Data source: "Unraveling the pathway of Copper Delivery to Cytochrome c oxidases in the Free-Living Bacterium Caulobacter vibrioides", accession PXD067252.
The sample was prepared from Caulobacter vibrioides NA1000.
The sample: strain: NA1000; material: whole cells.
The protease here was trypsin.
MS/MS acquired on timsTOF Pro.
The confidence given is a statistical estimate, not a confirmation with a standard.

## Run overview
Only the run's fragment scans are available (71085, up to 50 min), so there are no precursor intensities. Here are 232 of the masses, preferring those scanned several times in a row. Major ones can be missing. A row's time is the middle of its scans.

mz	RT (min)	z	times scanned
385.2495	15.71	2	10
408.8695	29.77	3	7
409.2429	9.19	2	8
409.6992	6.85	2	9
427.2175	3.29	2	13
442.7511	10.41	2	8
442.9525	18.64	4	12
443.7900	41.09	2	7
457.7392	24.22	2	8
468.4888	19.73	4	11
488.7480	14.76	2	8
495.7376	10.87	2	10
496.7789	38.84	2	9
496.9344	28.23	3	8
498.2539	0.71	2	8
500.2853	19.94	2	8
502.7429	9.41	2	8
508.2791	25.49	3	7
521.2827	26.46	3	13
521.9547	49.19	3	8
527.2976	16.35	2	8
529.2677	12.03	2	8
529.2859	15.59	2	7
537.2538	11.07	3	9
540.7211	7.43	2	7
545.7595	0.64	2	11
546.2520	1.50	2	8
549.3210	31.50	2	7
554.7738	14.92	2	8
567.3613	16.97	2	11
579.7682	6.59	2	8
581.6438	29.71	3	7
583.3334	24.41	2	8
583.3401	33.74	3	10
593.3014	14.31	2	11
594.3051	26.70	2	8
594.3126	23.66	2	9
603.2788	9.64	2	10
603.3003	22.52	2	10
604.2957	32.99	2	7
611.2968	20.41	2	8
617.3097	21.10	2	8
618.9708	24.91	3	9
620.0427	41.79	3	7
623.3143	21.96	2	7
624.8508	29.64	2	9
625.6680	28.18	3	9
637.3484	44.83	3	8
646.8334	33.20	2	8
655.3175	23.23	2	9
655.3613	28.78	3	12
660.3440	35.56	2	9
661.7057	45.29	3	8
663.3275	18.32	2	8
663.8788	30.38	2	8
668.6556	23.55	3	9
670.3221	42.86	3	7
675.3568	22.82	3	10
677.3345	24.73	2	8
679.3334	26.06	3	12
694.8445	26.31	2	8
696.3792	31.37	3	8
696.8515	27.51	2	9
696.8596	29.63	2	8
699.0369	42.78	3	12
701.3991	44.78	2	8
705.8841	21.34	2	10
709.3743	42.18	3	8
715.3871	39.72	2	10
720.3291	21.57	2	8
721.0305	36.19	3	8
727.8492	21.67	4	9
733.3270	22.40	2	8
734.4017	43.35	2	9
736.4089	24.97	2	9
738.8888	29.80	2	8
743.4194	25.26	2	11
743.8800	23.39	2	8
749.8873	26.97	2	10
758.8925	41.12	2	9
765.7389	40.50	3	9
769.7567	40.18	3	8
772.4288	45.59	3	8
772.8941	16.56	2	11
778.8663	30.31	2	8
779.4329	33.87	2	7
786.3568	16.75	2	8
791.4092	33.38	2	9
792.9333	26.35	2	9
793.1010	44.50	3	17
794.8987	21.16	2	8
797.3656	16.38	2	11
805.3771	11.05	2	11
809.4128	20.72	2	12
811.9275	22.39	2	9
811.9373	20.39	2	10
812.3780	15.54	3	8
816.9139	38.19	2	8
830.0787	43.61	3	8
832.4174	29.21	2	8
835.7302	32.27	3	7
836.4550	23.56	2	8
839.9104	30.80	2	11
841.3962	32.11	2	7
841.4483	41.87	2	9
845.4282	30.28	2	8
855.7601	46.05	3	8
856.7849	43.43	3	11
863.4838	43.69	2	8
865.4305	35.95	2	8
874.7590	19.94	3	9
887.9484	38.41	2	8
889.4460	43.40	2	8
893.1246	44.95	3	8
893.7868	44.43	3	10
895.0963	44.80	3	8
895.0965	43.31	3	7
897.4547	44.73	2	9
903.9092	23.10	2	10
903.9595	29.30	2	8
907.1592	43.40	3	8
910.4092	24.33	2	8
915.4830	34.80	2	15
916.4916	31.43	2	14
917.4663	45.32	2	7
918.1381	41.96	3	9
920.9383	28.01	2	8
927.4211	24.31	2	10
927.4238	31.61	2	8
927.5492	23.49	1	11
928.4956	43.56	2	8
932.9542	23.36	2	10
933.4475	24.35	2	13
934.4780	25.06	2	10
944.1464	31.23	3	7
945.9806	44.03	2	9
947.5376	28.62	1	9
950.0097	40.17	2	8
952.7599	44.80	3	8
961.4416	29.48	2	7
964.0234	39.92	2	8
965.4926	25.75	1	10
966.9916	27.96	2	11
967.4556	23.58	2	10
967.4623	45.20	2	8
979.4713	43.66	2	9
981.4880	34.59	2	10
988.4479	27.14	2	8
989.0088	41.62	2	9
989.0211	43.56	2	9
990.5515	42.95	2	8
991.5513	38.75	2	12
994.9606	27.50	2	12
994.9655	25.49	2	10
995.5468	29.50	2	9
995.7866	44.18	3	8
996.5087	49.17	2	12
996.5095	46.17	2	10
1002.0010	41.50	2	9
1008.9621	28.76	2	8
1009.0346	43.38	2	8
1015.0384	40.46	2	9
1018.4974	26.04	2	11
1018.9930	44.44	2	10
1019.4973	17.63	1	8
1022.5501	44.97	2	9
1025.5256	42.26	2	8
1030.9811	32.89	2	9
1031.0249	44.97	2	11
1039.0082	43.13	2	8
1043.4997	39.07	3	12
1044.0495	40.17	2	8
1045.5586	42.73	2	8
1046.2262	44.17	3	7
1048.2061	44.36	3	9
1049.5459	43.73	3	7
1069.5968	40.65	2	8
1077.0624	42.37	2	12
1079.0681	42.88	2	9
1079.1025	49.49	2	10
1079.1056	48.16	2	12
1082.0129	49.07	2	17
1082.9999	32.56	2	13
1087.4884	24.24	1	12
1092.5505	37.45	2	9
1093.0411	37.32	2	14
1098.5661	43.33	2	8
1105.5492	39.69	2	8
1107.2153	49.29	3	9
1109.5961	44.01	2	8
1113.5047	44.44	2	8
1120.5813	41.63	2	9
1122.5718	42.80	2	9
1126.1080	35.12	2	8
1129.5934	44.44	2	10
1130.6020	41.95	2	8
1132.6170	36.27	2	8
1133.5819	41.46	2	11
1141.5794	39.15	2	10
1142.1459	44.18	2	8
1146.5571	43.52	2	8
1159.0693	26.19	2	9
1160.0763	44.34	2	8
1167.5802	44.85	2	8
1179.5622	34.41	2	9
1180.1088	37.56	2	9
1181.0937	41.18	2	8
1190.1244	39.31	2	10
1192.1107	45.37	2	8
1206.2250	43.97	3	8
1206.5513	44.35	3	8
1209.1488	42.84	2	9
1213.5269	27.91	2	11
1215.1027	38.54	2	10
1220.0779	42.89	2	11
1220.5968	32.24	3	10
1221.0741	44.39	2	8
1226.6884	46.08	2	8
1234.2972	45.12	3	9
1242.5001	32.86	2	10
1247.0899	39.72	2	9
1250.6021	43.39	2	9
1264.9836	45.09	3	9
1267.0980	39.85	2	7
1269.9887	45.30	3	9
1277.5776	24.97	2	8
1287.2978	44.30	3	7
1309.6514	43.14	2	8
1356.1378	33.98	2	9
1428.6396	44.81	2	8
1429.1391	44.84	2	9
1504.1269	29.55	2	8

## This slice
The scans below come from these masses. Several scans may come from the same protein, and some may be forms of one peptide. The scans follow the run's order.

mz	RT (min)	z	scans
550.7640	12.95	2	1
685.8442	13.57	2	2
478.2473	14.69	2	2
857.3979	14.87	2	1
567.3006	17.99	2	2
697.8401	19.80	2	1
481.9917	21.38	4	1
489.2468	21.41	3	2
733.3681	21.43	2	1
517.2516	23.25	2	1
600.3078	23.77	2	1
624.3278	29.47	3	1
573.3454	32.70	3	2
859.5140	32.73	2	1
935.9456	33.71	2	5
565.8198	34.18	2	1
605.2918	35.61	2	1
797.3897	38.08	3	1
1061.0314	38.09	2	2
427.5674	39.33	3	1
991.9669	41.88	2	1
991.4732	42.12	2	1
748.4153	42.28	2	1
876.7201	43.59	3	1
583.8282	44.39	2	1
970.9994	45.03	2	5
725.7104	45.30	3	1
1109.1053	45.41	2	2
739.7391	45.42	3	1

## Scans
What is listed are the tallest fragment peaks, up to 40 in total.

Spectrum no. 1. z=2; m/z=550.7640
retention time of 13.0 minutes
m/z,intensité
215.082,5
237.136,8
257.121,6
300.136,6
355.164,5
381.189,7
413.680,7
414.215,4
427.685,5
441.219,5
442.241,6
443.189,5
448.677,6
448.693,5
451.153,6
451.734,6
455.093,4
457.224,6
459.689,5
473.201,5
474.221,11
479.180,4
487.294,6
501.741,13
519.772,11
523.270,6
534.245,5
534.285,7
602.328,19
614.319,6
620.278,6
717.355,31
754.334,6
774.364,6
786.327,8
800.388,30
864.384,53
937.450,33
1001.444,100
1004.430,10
Sequences that fit:
  VHM[Oxidation]DDVAAAR: 99%
Fragment annotation: 237.136 (b2+), 487.294 (y5+), 602.328 (y6+), 717.355 (y7+), 800.388 (y8-CH4SO+), 864.384 (y8+), 937.450 (y9-CH4SO+), 1001.444 (y9+)

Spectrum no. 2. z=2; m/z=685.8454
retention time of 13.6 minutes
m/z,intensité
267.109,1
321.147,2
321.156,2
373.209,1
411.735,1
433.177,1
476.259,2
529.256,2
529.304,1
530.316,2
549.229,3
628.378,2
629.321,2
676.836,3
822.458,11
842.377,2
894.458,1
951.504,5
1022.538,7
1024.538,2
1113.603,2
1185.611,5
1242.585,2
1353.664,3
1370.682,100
Sequences that fit:
  GGAYAEHGVRPEK: 99%
Fragment annotation: 373.209 (y3+), 411.735 (y7++), 476.259 (y8++), 529.304 (y4+), 549.229 (b6+), 628.378 (y5+), 676.836 (precursor-H2O++), 822.458 (y7+), 842.377 (b9+), 951.504 (y8+), 1022.538 (y9+), 1185.611 (y10+), 1370.682 (precursor+)

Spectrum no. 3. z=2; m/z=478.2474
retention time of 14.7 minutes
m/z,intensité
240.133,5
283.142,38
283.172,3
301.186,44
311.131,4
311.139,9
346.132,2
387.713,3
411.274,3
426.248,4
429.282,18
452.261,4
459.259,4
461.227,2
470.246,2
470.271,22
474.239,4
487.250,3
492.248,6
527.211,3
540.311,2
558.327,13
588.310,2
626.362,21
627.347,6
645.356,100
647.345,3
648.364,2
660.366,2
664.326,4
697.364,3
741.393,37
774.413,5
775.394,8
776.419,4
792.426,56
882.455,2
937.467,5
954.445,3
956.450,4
Sequences that fit:
  YFSEKPGK: 99%
Fragment annotation: 283.142 (a2+), 301.186 (y3+), 311.139 (b2+), 387.713 (y7-H2O++), 411.274 (y4-H2O+), 429.282 (y4+), 492.248 (internal FSEK), 527.211 (b4+), 540.311 (y5-H2O+), 558.327 (y5+), 627.347 (y6-H2O+), 645.356 (y6+), 774.413 (y7-H2O+), 775.394 (y7-NH3+), 792.426 (y7+)
Further peaks fit a co-eluting peptide: SKDGVPTPR (2+), giving 470.271 (y4+), 487.250 (b5+), 626.362 (y6+), 741.393 (y7+)

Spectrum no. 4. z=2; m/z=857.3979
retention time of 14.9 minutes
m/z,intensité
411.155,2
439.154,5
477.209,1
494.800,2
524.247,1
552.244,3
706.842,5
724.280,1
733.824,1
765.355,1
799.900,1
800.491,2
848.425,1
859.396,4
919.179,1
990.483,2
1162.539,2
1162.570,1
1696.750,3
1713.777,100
Sequences that fit:
  DADHIGDAATASNKDGR: 90%
Fragment annotation: 439.154 (b4+), 524.247 (a5+), 552.244 (b5+), 706.842 (y14++), 724.280 (b7+), 848.425 (y8+), 990.483 (y10+), 1162.539 (y12+)

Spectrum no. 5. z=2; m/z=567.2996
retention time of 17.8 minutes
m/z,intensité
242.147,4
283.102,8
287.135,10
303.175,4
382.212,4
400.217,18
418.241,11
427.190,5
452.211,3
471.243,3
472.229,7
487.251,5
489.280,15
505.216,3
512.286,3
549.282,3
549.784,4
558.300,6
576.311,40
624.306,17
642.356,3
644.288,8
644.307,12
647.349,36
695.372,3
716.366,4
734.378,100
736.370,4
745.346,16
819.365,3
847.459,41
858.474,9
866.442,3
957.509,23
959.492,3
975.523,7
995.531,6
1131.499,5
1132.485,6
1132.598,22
Sequences that fit:
  SAQLSASATAAR: 99%
Fragment annotation: 287.135 (b3+), 382.212 (b4-H2O+), 400.217 (b4+), 418.241 (y4+), 487.251 (b5+), 489.280 (y5+), 558.300 (precursor-H2O++), 576.311 (y6+), 647.349 (y7+), 716.366 (b8+), 734.378 (y8+), 847.459 (y9+), 957.509 (y10-H2O+), 959.492 (b11+), 975.523 (y10+)

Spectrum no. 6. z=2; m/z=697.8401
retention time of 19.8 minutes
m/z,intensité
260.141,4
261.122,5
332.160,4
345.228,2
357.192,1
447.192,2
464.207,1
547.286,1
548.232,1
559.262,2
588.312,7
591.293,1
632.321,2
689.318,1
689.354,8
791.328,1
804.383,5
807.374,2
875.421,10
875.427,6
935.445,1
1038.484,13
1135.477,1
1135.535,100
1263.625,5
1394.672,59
Sequences that fit:
  MKPYADTGADAVR: 99%
Fragment annotation: 260.141 (b2+), 261.122 (internal PY), 332.160 (internal PYA), 345.228 (y3+), 357.192 (b3+), 548.232 (internal PYADT), 559.262 (y11-H2O++), 588.312 (y6+), 591.293 (b5+), 632.321 (y12++), 689.318 (precursor-NH3++), 689.354 (y7+), 804.383 (y8+), 807.374 (b7+), 875.421 (y9+), 935.445 (b9+), 1038.484 (y10+), 1135.535 (y11+), 1263.625 (y12+), 1394.672 (precursor+)

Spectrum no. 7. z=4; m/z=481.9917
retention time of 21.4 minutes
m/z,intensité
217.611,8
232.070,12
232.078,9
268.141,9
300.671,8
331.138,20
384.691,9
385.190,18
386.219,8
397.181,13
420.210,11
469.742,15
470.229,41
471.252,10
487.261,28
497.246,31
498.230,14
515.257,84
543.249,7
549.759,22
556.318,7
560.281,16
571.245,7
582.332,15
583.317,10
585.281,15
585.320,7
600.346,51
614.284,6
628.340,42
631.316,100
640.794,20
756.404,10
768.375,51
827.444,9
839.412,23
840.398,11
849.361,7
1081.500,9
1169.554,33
Sequences that fit:
  QRETLQAC[Carbamidomethyl]VAHAQEAGR: 99%
Fragment annotation: 268.141 (b2-NH3+), 384.691 (y7++), 386.219 (a3+), 397.181 (b3-NH3+), 420.210 (y8++), 469.742 (y9++), 487.261 (a4+), 497.246 (b4-H2O+), 498.230 (b4-NH3+), 515.257 (b4+), 543.249 (y5-NH3+), 549.759 (y10++), 560.281 (y5+), 585.281 (y11++), 600.346 (a5+), 614.284 (y6-NH3+), 628.340 (b5+), 631.316 (y6+), 640.794 (y12-NH3++), 756.404 (b6+), 768.375 (y7+), 827.444 (b7+), 839.412 (y8+), 1081.500 (y10-NH3+), 1169.554 (y11+)

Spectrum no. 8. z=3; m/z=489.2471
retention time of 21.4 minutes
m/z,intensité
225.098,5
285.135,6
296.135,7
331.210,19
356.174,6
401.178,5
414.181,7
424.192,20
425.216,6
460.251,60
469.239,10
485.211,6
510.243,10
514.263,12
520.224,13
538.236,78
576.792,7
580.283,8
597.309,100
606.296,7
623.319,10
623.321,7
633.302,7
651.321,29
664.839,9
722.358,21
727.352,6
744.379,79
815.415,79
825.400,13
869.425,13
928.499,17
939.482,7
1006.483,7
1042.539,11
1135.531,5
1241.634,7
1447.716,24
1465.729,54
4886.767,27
Sequences that fit:
  HSAQNIAFHEVGR: 99%
Fragment annotation: 225.098 (b2+), 285.135 (internal FH), 296.135 (b3+), 331.210 (y3+), 356.174 (internal AFH), 401.178 (internal SAQN), 424.192 (b4+), 460.251 (y4+), 485.211 (internal AFHE), 510.243 (a5+), 520.224 (b5-H2O+), 538.236 (b5+), 576.792 (y10-H2O++), 580.283 (y5-NH3+), 597.309 (y5+), 623.321 (a6+), 651.321 (b6+), 664.839 (y12++), 722.358 (b7+), 727.352 (y6-NH3+), 744.379 (y6+), 815.415 (y7+), 869.425 (b8+), 928.499 (y8+), 1006.483 (b9+), 1042.539 (y9+), 1135.531 (b10+), 1241.634 (y11+), 1465.729 (precursor+)

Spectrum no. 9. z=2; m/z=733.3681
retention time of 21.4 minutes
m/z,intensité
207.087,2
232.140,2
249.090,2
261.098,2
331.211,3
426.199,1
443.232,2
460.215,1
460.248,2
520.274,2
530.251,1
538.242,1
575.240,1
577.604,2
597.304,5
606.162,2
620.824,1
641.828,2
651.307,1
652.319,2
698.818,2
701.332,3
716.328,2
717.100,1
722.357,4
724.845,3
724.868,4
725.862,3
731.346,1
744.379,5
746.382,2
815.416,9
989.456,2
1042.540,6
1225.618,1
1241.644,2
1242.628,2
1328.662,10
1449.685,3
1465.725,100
The same neutral mass as scan 8, in a different charge state and at about the same time. The peaks in common include scan 8's b7+, y3+, y4+, y5+, y6+, y7+, y9+ and y11+.
Sequences that fit:
  HSAQNIAFHEVGR: 99%
Fragment annotation: 207.087 (b2-H2O+), 232.140 (y2+), 331.211 (y3+), 443.232 (y4-NH3+), 460.248 (y4+), 538.242 (b5+), 597.304 (y5+), 722.357 (b7+), 724.845 (precursor-NH3++), 744.379 (y6+), 815.416 (y7+), 989.456 (b9-NH3+), 1042.540 (y9+), 1241.644 (y11+), 1328.662 (y12+), 1465.725 (precursor+)

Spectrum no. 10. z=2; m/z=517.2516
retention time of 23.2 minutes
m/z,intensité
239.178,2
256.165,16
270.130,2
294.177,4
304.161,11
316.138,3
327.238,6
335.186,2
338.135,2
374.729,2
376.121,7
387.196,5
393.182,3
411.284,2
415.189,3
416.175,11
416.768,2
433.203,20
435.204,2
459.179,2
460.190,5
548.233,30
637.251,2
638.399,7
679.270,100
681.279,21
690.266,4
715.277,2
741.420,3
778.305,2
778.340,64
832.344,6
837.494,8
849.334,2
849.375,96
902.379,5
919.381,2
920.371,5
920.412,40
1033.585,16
Sequences that fit:
  LAAVMDEER: 99%
Fragment annotation: 256.165 (b3+), 304.161 (y2+), 415.189 (y3-H2O+), 416.175 (y3-NH3+), 433.203 (y3+), 548.233 (y4+), 679.270 (y5+), 778.340 (y6+), 832.344 (y7-NH3+), 849.375 (y7+), 920.412 (y8+)

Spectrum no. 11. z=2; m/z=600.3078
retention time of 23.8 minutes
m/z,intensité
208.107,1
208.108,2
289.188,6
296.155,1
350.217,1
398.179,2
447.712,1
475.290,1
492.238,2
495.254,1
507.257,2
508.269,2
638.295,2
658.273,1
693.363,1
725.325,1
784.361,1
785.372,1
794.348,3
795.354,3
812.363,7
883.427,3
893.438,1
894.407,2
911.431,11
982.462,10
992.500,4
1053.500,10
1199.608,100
Sequences that fit: no peptide assigned

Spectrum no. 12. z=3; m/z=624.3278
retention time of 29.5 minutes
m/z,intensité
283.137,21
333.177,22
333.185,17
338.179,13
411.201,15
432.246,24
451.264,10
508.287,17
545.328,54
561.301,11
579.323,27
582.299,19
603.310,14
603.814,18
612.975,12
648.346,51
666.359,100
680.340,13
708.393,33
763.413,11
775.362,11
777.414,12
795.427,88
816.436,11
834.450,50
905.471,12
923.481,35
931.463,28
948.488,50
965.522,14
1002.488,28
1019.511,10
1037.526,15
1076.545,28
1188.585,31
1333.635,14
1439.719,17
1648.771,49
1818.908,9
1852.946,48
Sequences that fit:
  TVHIGASPANQSYLVADK: 99%
Fragment annotation: 333.177 (y3+), 338.179 (b3+), 411.201 (internal PANQ), 432.246 (y4+), 451.264 (b4+), 508.287 (b5+), 545.328 (y5+), 579.323 (b6+), 582.299 (b12++), 603.310 (y11++), 603.814 (y11++ iso1), 648.346 (b7-H2O+), 666.359 (b7+), 708.393 (y6+), 763.413 (b8+), 777.414 (y7-H2O+), 795.427 (y7+), 816.436 (b9-H2O+), 834.450 (b9+), 905.471 (y8-H2O+), 923.481 (y8+), 931.463 (b10-NH3+), 948.488 (b10+), 1019.511 (y9-H2O+), 1037.526 (y9+), 1076.545 (b11+), 1188.585 (y11-NH3+), 1439.719 (b14+)

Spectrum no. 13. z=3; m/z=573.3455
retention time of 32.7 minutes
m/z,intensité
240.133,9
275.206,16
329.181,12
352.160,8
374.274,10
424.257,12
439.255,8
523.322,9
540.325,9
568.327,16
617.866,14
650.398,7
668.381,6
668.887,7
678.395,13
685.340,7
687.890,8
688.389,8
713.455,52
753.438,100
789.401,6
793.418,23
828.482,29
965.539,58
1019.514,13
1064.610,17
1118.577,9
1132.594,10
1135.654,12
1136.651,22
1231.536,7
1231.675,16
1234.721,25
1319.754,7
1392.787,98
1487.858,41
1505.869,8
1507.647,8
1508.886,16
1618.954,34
Sequences that fit:
  VILGTVAVHDPELVKK: 99%
Fragment annotation: 275.206 (y2+), 329.181 (internal GTVA), 352.160 (internal VHD), 374.274 (y3+), 439.255 (internal PELV), 540.325 (y15+++), 568.327 (y10++), 617.866 (y11++), 668.381 (y12++), 668.887 (y12++ iso1), 687.890 (y13-H2O++), 688.389 (y13-NH3++), 713.455 (y6+), 753.438 (y14++), 828.482 (y7+), 965.539 (y8+), 1064.610 (y9+), 1135.654 (y10+), 1231.675 (b12+), 1234.721 (y11+), 1392.787 (y13+), 1487.858 (y14-H2O+), 1505.869 (y14+), 1618.954 (y15+)

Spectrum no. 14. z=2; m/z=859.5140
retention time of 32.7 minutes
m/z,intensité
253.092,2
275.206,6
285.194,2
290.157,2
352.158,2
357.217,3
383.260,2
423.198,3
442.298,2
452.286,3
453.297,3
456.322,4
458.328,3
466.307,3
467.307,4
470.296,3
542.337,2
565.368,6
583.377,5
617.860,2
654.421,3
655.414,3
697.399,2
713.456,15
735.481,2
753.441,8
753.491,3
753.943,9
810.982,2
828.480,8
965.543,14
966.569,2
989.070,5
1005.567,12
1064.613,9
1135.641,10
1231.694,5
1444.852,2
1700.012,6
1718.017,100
Same neutral mass as scan 13, at another charge and at about the same time. Recurring here: that scan's y2+, y6+, y7+, y8+, y9+, y10+, y11++ and y14++.
Sequences that fit:
  VILGTVAVHDPELVKK: 99%
Fragment annotation: 275.206 (y2+), 383.260 (b4+), 423.198 (internal AVHD), 466.307 (b5-H2O+), 470.296 (internal ELVK), 565.368 (b6-H2O+), 583.377 (b6+), 617.860 (y11++), 654.421 (b7+), 713.456 (y6+), 735.481 (b8-H2O+), 753.441 (y14++), 753.491 (b8+), 753.943 (y14++ iso1), 828.480 (y7+), 965.543 (y8+), 1005.567 (b10+), 1064.613 (y9+), 1135.641 (y10+), 1718.017 (precursor+)

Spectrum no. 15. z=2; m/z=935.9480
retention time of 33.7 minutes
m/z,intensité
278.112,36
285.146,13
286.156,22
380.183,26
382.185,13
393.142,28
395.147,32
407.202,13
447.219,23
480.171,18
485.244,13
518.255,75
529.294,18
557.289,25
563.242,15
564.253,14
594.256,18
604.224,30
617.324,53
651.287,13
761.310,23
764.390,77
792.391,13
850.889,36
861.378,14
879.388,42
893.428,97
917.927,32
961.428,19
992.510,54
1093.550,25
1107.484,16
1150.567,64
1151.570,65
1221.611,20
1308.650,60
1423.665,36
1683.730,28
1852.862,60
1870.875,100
Sequences that fit:
  AVNYDSAGTVEFVAGQDK: 99%
Fragment annotation: 278.112 (internal NY), 393.142 (internal NYD), 447.219 (y4+), 480.171 (internal NYDS), 518.255 (y5+), 563.242 (b5+), 617.324 (y6+), 761.310 (b8-NH3+), 764.390 (y7+), 850.889 (y16++), 861.378 (b9-H2O+), 879.388 (b9+), 893.428 (y8+), 961.428 (b10-NH3+), 992.510 (y9+), 1093.550 (y10+), 1107.484 (b11+), 1150.567 (y11+), 1151.570 (y11+ iso1), 1221.611 (y12+), 1308.650 (y13+), 1423.665 (y14+), 1683.730 (y16-NH3+), 1870.875 (precursor+)

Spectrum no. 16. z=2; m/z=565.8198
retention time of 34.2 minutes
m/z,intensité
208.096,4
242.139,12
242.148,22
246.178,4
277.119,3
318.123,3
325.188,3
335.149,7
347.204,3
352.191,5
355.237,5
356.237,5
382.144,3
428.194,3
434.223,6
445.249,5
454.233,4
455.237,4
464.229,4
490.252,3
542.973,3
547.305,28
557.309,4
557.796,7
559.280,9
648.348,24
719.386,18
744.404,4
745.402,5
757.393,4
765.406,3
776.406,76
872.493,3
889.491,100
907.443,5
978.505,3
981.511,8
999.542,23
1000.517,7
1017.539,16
Sequences that fit:
  IQLGATLVC[Carbamidomethyl]R: 99%
Fragment annotation: 242.148 (b2+), 318.123 (y2-NH3+), 335.149 (y2+), 355.237 (b3+), 445.249 (y8++), 547.305 (y4+), 557.309 (precursor-NH3++), 648.348 (y5+), 719.386 (y6+), 776.406 (y7+), 889.491 (y8+), 999.542 (y9-H2O+), 1000.517 (y9-NH3+)

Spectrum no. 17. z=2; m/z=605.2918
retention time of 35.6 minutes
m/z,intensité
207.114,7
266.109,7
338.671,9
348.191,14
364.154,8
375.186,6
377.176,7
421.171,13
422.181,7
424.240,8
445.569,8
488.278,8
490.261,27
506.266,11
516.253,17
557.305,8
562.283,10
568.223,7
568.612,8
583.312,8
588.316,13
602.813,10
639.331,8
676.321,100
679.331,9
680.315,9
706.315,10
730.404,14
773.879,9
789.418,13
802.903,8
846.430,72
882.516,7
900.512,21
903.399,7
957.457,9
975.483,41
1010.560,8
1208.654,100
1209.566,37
Sequences that fit:
  SFEGLADLSDR: 99%
Fragment annotation: 207.114 (a2+), 338.671 (y6++), 364.154 (b3+), 377.176 (y3+), 421.171 (b4+), 490.261 (y4+), 516.253 (b5-H2O+), 676.321 (y6+), 789.418 (y7+), 846.430 (y8+), 957.457 (y9-H2O+), 975.483 (y9+), 1209.566 (precursor+)

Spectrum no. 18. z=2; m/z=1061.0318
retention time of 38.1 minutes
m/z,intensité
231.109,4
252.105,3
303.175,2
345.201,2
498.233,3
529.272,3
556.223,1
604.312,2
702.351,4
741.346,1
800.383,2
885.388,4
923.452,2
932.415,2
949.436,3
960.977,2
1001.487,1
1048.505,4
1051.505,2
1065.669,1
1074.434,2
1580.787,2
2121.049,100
Sequences that fit:
  VMLLSSAGQWVAHPDPEQR: 90%
Fragment annotation: 303.175 (y2+), 529.272 (y4+), 741.346 (y6+), 932.415 (y8-NH3+), 949.436 (y8+), 1048.505 (y9+)

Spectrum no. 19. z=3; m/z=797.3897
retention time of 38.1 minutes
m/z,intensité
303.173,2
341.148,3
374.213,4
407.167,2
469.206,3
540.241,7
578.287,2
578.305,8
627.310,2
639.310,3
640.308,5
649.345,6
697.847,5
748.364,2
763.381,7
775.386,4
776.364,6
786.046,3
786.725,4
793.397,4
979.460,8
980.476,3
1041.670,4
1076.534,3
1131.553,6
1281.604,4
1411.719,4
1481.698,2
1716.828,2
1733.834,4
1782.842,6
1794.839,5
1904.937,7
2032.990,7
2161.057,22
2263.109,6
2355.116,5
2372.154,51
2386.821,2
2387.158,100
Sequences that fit:
  QTGAQAVHPGFGFLSENAGFAQR: 99%
Fragment annotation: 303.173 (y2+), 341.148 (b4-NH3+), 374.213 (y3+), 469.206 (b5-NH3+), 540.241 (b6-NH3+), 578.305 (y5+), 639.310 (b7-NH3+), 640.308 (y12-NH3++), 649.345 (y6+), 697.847 (b14-NH3++), 763.381 (y7+), 775.386 (b8-H2O+), 776.364 (b8-NH3+), 793.397 (b8+), 979.460 (y9+), 1076.534 (b11-H2O+), 1131.553 (y22++), 1281.604 (b13-NH3+), 1411.719 (b14+), 1481.698 (b15-NH3+), 1716.828 (y16-H2O+), 1794.839 (b18-H2O+), 1904.937 (y18+), 2032.990 (y19+), 2161.057 (y21+)

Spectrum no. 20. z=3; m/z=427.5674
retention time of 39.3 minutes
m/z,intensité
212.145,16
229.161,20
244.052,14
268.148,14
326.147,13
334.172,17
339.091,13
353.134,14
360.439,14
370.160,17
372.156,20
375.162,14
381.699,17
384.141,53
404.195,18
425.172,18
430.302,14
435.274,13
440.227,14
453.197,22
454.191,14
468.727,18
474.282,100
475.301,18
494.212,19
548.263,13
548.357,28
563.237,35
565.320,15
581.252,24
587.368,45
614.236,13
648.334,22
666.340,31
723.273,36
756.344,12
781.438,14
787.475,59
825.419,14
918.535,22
Sequences that fit:
  GAPHMSILWLR: 99%
Fragment annotation: 474.282 (y3+), 494.212 (b5+), 563.237 (b6-H2O+), 581.252 (b6+), 587.368 (y4+), 787.475 (y6+), 918.535 (y7+)

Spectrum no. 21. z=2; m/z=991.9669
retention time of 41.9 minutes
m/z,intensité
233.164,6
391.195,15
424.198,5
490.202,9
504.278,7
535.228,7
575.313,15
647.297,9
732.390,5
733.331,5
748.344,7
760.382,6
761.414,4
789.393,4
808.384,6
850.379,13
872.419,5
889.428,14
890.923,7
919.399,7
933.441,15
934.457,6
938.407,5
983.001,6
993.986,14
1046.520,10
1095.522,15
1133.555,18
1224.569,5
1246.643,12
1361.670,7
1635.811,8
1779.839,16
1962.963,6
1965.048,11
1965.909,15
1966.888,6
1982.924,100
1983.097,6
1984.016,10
Sequences that fit:
  MAFGQSDLSIN[Deamidated]GWAIESR: 90%
Fragment annotation: 391.195 (y3+), 504.278 (y4+), 535.228 (b5+), 575.313 (y5+), 808.384 (y15-H2O++), 850.379 (b8+), 890.923 (y16++), 919.399 (b9-H2O+), 933.441 (y8+), 1046.520 (y9+), 1133.555 (y10+), 1246.643 (y11+), 1361.670 (y12+), 1982.924 (precursor+)

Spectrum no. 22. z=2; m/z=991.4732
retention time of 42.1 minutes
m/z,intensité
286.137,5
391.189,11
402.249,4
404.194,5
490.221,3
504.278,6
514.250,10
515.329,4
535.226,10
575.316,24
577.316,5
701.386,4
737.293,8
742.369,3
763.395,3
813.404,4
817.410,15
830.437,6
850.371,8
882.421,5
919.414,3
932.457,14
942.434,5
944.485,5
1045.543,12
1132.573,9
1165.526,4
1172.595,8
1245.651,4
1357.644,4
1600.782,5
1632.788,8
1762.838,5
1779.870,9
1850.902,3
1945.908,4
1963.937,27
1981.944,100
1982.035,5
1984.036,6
Against scan 21, the neutral mass is about 0.99 Da lighter. Recurring here: scan 21's b5+, b8+, y3+, y4+ and y5+. Shifted by that mass: scan 21's y8+ to 932.457, y9+ to 1045.543, y10+ to 1132.573, y11+ to 1245.651.
Sequences that fit:
  MAFGQSDLSINGWAIESR: 99%
Fragment annotation: 391.189 (y3+), 404.194 (internal AFGQ), 504.278 (y4+), 535.226 (b5+), 575.316 (y5+), 737.293 (b7+), 850.371 (b8+), 932.457 (y8+), 1045.543 (y9+), 1132.573 (y10+), 1245.651 (y11+), 1632.788 (y15+), 1762.838 (y16-NH3+), 1779.870 (y16+), 1850.902 (y17+), 1981.944 (precursor+)

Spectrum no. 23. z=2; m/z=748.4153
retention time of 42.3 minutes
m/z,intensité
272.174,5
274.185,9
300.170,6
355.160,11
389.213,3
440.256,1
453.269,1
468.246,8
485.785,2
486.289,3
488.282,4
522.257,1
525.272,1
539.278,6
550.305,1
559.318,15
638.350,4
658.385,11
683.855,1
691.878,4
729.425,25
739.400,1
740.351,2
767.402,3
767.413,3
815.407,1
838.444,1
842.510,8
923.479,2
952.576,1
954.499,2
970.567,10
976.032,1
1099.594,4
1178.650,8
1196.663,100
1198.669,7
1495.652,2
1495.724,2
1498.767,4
Sequences that fit:
  LWPEQIAVAVDVR: 99%
Fragment annotation: 272.174 (a2+), 274.185 (y2+), 300.170 (b2+), 355.160 (internal PEQ), 389.213 (y3+), 468.246 (internal PEQI), 485.785 (y9++), 486.289 (y9++ iso1), 488.282 (y4+), 539.278 (internal PEQIA), 550.305 (y10++), 559.318 (y5+), 638.350 (internal PEQIAV), 658.385 (y6+), 691.878 (y12++), 729.425 (y7+), 739.400 (precursor-H2O++), 767.413 (b6+), 838.444 (b7+), 842.510 (y8+), 970.567 (y9+), 1099.594 (y10+), 1178.650 (y11-H2O+), 1196.663 (y11+)

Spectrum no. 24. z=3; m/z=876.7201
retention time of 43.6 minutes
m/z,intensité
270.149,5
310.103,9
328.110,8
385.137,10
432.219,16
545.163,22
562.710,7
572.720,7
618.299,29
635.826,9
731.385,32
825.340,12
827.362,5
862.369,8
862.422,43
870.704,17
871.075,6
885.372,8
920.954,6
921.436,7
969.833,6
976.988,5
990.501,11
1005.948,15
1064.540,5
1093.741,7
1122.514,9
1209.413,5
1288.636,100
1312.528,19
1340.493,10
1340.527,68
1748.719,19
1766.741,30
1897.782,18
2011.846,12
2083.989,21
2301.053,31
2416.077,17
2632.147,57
Sequences that fit:
  DPDGC[Carbamidomethyl]MIEDHGLPETVMLWGEAR: 90%
Fragment annotation: 310.103 (b3-H2O+), 328.110 (b3+), 385.137 (b4+), 432.219 (y4+), 545.163 (b5+), 618.299 (y5+), 635.826 (y11-H2O++), 731.385 (y6+), 825.340 (b15-H2O++), 862.422 (y7+), 870.704 (precursor-H2O+++), 976.988 (y17++), 1005.948 (b18++), 1122.514 (y19++), 1209.413 (b11-H2O+), 1288.636 (y11+), 1312.528 (a12+), 1340.527 (b12+), 1748.719 (b16-H2O+), 1766.741 (b16+), 1897.782 (b17+), 2083.989 (y18+), 2301.053 (y20+), 2416.077 (y21+)

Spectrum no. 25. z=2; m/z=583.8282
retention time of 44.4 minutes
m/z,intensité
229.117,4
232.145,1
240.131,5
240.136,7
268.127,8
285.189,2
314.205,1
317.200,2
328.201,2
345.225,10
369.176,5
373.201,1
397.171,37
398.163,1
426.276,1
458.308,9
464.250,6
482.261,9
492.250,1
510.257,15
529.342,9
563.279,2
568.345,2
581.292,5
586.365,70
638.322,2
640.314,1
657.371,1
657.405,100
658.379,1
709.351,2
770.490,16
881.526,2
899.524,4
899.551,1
Sequences that fit:
  [Gln->pyro-Glu]-QGVEIAGAILGR: 99%
Fragment annotation: 229.117 (internal VE), 240.136 (a3+), 268.127 (b3+), 328.201 (y3-NH3+), 345.225 (y3+), 369.176 (a4+), 397.171 (b4+), 458.308 (y4+), 482.261 (a5+), 492.250 (b5-H2O+), 510.257 (b5+), 529.342 (y5+), 563.279 (b6-H2O+), 581.292 (b6+), 586.365 (y6+), 638.322 (b7+), 657.405 (y7+), 709.351 (b8+), 770.490 (y8+), 881.526 (y9-H2O+), 899.524 (y9+)

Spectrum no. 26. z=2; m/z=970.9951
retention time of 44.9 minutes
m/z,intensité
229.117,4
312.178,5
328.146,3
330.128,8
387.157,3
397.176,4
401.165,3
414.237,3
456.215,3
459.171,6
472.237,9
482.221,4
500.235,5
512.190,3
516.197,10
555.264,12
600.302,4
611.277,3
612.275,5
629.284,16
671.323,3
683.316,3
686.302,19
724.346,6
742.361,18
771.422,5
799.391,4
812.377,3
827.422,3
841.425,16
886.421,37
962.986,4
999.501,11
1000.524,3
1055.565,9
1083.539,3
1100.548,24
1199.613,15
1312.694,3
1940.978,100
Sequences that fit:
  GIDDVEIVTLSIMGGEHR: 99%
Fragment annotation: 229.117 (internal ID), 312.178 (y2+), 330.128 (internal DDV), 401.165 (b4+), 459.171 (internal DDVE), 472.237 (a5+), 482.221 (b5-H2O+), 500.235 (b5+), 555.264 (y5+), 600.302 (y11++), 611.277 (b6-H2O+), 629.284 (b6+), 686.302 (y6+), 724.346 (b7-H2O+), 742.361 (b7+), 799.391 (y7+), 841.425 (b8+), 886.421 (y8+), 999.501 (y9+), 1055.565 (b10+), 1083.539 (y10-NH3+), 1100.548 (y10+), 1199.613 (y11+), 1312.694 (y12+), 1940.978 (precursor+)

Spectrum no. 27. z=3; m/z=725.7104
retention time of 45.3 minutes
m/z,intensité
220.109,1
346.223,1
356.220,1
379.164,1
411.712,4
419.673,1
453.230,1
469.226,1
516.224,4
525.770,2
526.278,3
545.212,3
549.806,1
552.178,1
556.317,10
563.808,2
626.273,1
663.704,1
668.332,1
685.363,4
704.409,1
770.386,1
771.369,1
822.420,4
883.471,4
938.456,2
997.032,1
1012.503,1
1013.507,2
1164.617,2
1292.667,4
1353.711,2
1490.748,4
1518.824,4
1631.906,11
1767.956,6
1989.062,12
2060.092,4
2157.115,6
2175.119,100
Sequences that fit:
  DAGYHLLIELIDHEGPQVR: 99%
Fragment annotation: 356.220 (internal LIE), 411.712 (y7++), 469.226 (y8++), 525.770 (y9++), 556.317 (y5+), 668.332 (y6-NH3+), 685.363 (y6+), 770.386 (b7+), 822.420 (y7+), 883.471 (b8+), 1012.503 (b9+), 1013.507 (b9+ iso1), 1292.667 (y11+), 1353.711 (b12+), 1490.748 (b13+), 1518.824 (y13+), 1631.906 (y14+), 1989.062 (y17+), 2060.092 (y18+), 2175.119 (precursor+)

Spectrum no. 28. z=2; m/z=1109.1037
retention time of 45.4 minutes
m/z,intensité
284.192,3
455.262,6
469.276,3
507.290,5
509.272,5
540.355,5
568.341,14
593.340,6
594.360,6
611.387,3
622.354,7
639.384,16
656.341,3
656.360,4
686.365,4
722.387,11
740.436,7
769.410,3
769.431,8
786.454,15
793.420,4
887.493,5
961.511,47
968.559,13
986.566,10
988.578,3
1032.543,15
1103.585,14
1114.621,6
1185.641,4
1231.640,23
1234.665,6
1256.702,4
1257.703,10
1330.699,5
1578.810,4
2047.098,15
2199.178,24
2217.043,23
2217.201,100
Sequences that fit:
  AVLNGLAFTVQAAPAAEGFTIR: 99%
Fragment annotation: 284.192 (b3+), 455.262 (b5+), 568.341 (b6+), 593.340 (y5+), 611.387 (a7+), 622.354 (b7-NH3+), 639.384 (b7+), 722.387 (y6+), 769.431 (b8-NH3+), 786.454 (b8+), 793.420 (y7+), 887.493 (b9+), 961.511 (y9+), 968.559 (b10-H2O+), 986.566 (b10+), 1032.543 (y10+), 1103.585 (y11+), 1114.621 (b11+), 1185.641 (b12+), 1231.640 (y12+), 1256.702 (b13+), 1330.699 (y13+), 1578.810 (y15+), 2047.098 (y20+), 2217.201 (precursor+)

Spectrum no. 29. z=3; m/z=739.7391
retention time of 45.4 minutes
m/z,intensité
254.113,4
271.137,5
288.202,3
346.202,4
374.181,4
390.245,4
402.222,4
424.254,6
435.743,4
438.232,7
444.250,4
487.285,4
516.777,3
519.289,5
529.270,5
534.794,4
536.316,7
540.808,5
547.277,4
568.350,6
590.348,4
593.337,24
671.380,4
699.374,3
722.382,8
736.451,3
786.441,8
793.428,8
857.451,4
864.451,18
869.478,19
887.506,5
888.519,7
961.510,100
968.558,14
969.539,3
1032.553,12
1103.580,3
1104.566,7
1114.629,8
The same neutral mass as scan 28, in a different charge state and at about the same time. The peaks in common include scan 28's b9+, b11+, y5+, y6+, y7+, y9+, y10+ and y11+.
Sequences that fit:
  AVLNGLAFTVQAAPAAEGFTIR: 99%
Fragment annotation: 288.202 (y2+), 438.232 (b5-NH3+), 516.777 (y10++), 519.289 (y4-NH3+), 536.316 (y4+), 568.350 (b6+), 593.337 (y5+), 722.382 (y6+), 786.441 (b8+), 793.428 (y7+), 864.451 (y8+), 869.478 (b9-H2O+), 887.506 (b9+), 961.510 (y9+), 968.558 (b10-H2O+), 969.539 (b10-NH3+), 1032.553 (y10+), 1103.580 (y11+), 1114.629 (b11+)

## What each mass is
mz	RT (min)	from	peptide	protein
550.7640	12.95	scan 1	VHM[Oxidation]DDVAAAR	SalR-family ligand-binding transcriptional regulator (A0A0H3CAD0)
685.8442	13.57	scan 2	GGAYAEHGVRPEK	metXA
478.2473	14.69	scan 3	YFSEKPGK	fdxA
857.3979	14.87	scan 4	DADHIGDAATASNKDGR	Methyl-accepting chemotaxis protein (A0A0H3CBW6)
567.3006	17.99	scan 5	SAQLSASATAAR	mopJ
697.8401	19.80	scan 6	MKPYADTGADAVR	Methyl-accepting chemotaxis protein (A0A0H3CBW6)
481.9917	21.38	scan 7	QRETLQAC[Carbamidomethyl]VAHAQEAGR	PTS system, IIA component (A0A0H3C6B5)
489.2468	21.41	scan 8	HSAQNIAFHEVGR	metXA
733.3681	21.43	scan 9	HSAQNIAFHEVGR	metXA
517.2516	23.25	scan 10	LAAVMDEER	propionyl-CoA carboxylase (A0A0H3CA85)
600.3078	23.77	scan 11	no label	-
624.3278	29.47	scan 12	TVHIGASPANQSYLVADK	propionyl-CoA carboxylase (A0A0H3CA85)
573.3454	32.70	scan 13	VILGTVAVHDPELVKK	hisA
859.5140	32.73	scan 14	VILGTVAVHDPELVKK	hisA
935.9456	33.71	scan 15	AVNYDSAGTVEFVAGQDK	propionyl-CoA carboxylase (A0A0H3CA85)
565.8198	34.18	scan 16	IQLGATLVC[Carbamidomethyl]R	SalR-family ligand-binding transcriptional regulator (A0A0H3CAD0)
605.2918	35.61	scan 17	SFEGLADLSDR	aroB
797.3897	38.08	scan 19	QTGAQAVHPGFGFLSENAGFAQR	propionyl-CoA carboxylase (A0A0H3CA85)
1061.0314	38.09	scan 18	VMLLSSAGQWVAHPDPEQR	Methyl-accepting chemotaxis protein (A0A0H3CBW6)
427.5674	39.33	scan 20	GAPHMSILWLR	mopJ
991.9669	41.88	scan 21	MAFGQSDLSIN[Deamidated]GWAIESR	propionyl-CoA carboxylase (A0A0H3CA85)
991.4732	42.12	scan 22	MAFGQSDLSINGWAIESR	propionyl-CoA carboxylase (A0A0H3CA85)
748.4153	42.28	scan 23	LWPEQIAVAVDVR	hisA
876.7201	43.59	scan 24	DPDGC[Carbamidomethyl]MIEDHGLPETVMLWGEAR	Nucleoside 2-deoxyribosyltransferase (A0A0H3CBF8)
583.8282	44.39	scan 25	[Gln->pyro-Glu]-QGVEIAGAILGR	hisA
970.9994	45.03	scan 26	GIDDVEIVTLSIMGGEHR	Glutathione S-transferase (A0A0H3CBC9)
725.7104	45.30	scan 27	DAGYHLLIELIDHEGPQVR	SalR-family ligand-binding transcriptional regulator (A0A0H3CAD0)
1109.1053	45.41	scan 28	AVLNGLAFTVQAAPAAEGFTIR	propionyl-CoA carboxylase (A0A0H3CA85)
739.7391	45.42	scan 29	AVLNGLAFTVQAAPAAEGFTIR	propionyl-CoA carboxylase (A0A0H3CA85)

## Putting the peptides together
- Scans 1, 16 and 27: 3 peptides of SalR-family ligand-binding transcriptional regulator (CCNA_02401, A0A0H3CAD0). These scans cover residues 89-117 and 170-179 of its 350 residues.
- Scans 2, 8 and 9: 2 peptides of Homoserine O-acetyltransferase (metXA, B8GZZ0). These scans cover residues 184-196 and 207-219 of its 382 residues.
- Scans 4, 6 and 18: 3 peptides of Methyl-accepting chemotaxis protein (CCNA_02364, A0A0H3CBW6). These scans cover residues 121-137 and 232-263 of its 781 residues.
- Scans 5 and 20: 2 peptides of PAS-family motility and cell cycle regulatory protein MopJ (mopJ, A0A0H3C6X2). These scans cover residues 4-15 and 122-132 of its 165 residues.
- Scans 10, 12, 15, 19, 21, 22, 28 and 29: 6 peptides of propionyl-CoA carboxylase (CCNA_02261, A0A0H3CA85). These scans cover residues 48-65, 72-94, 265-282, 321-338, 431-439 and 548-569 of its 669 residues.
- Scans 13, 14, 23 and 25: 3 peptides of 1-(5-phosphoribosyl)-5-[(5-phosphoribosylamino)methylideneamino] imidazole-4-carboxamide isomerase (hisA, Q9A230). These scans cover residues 100-115, 119-131 and 212-223 of its 241 residues.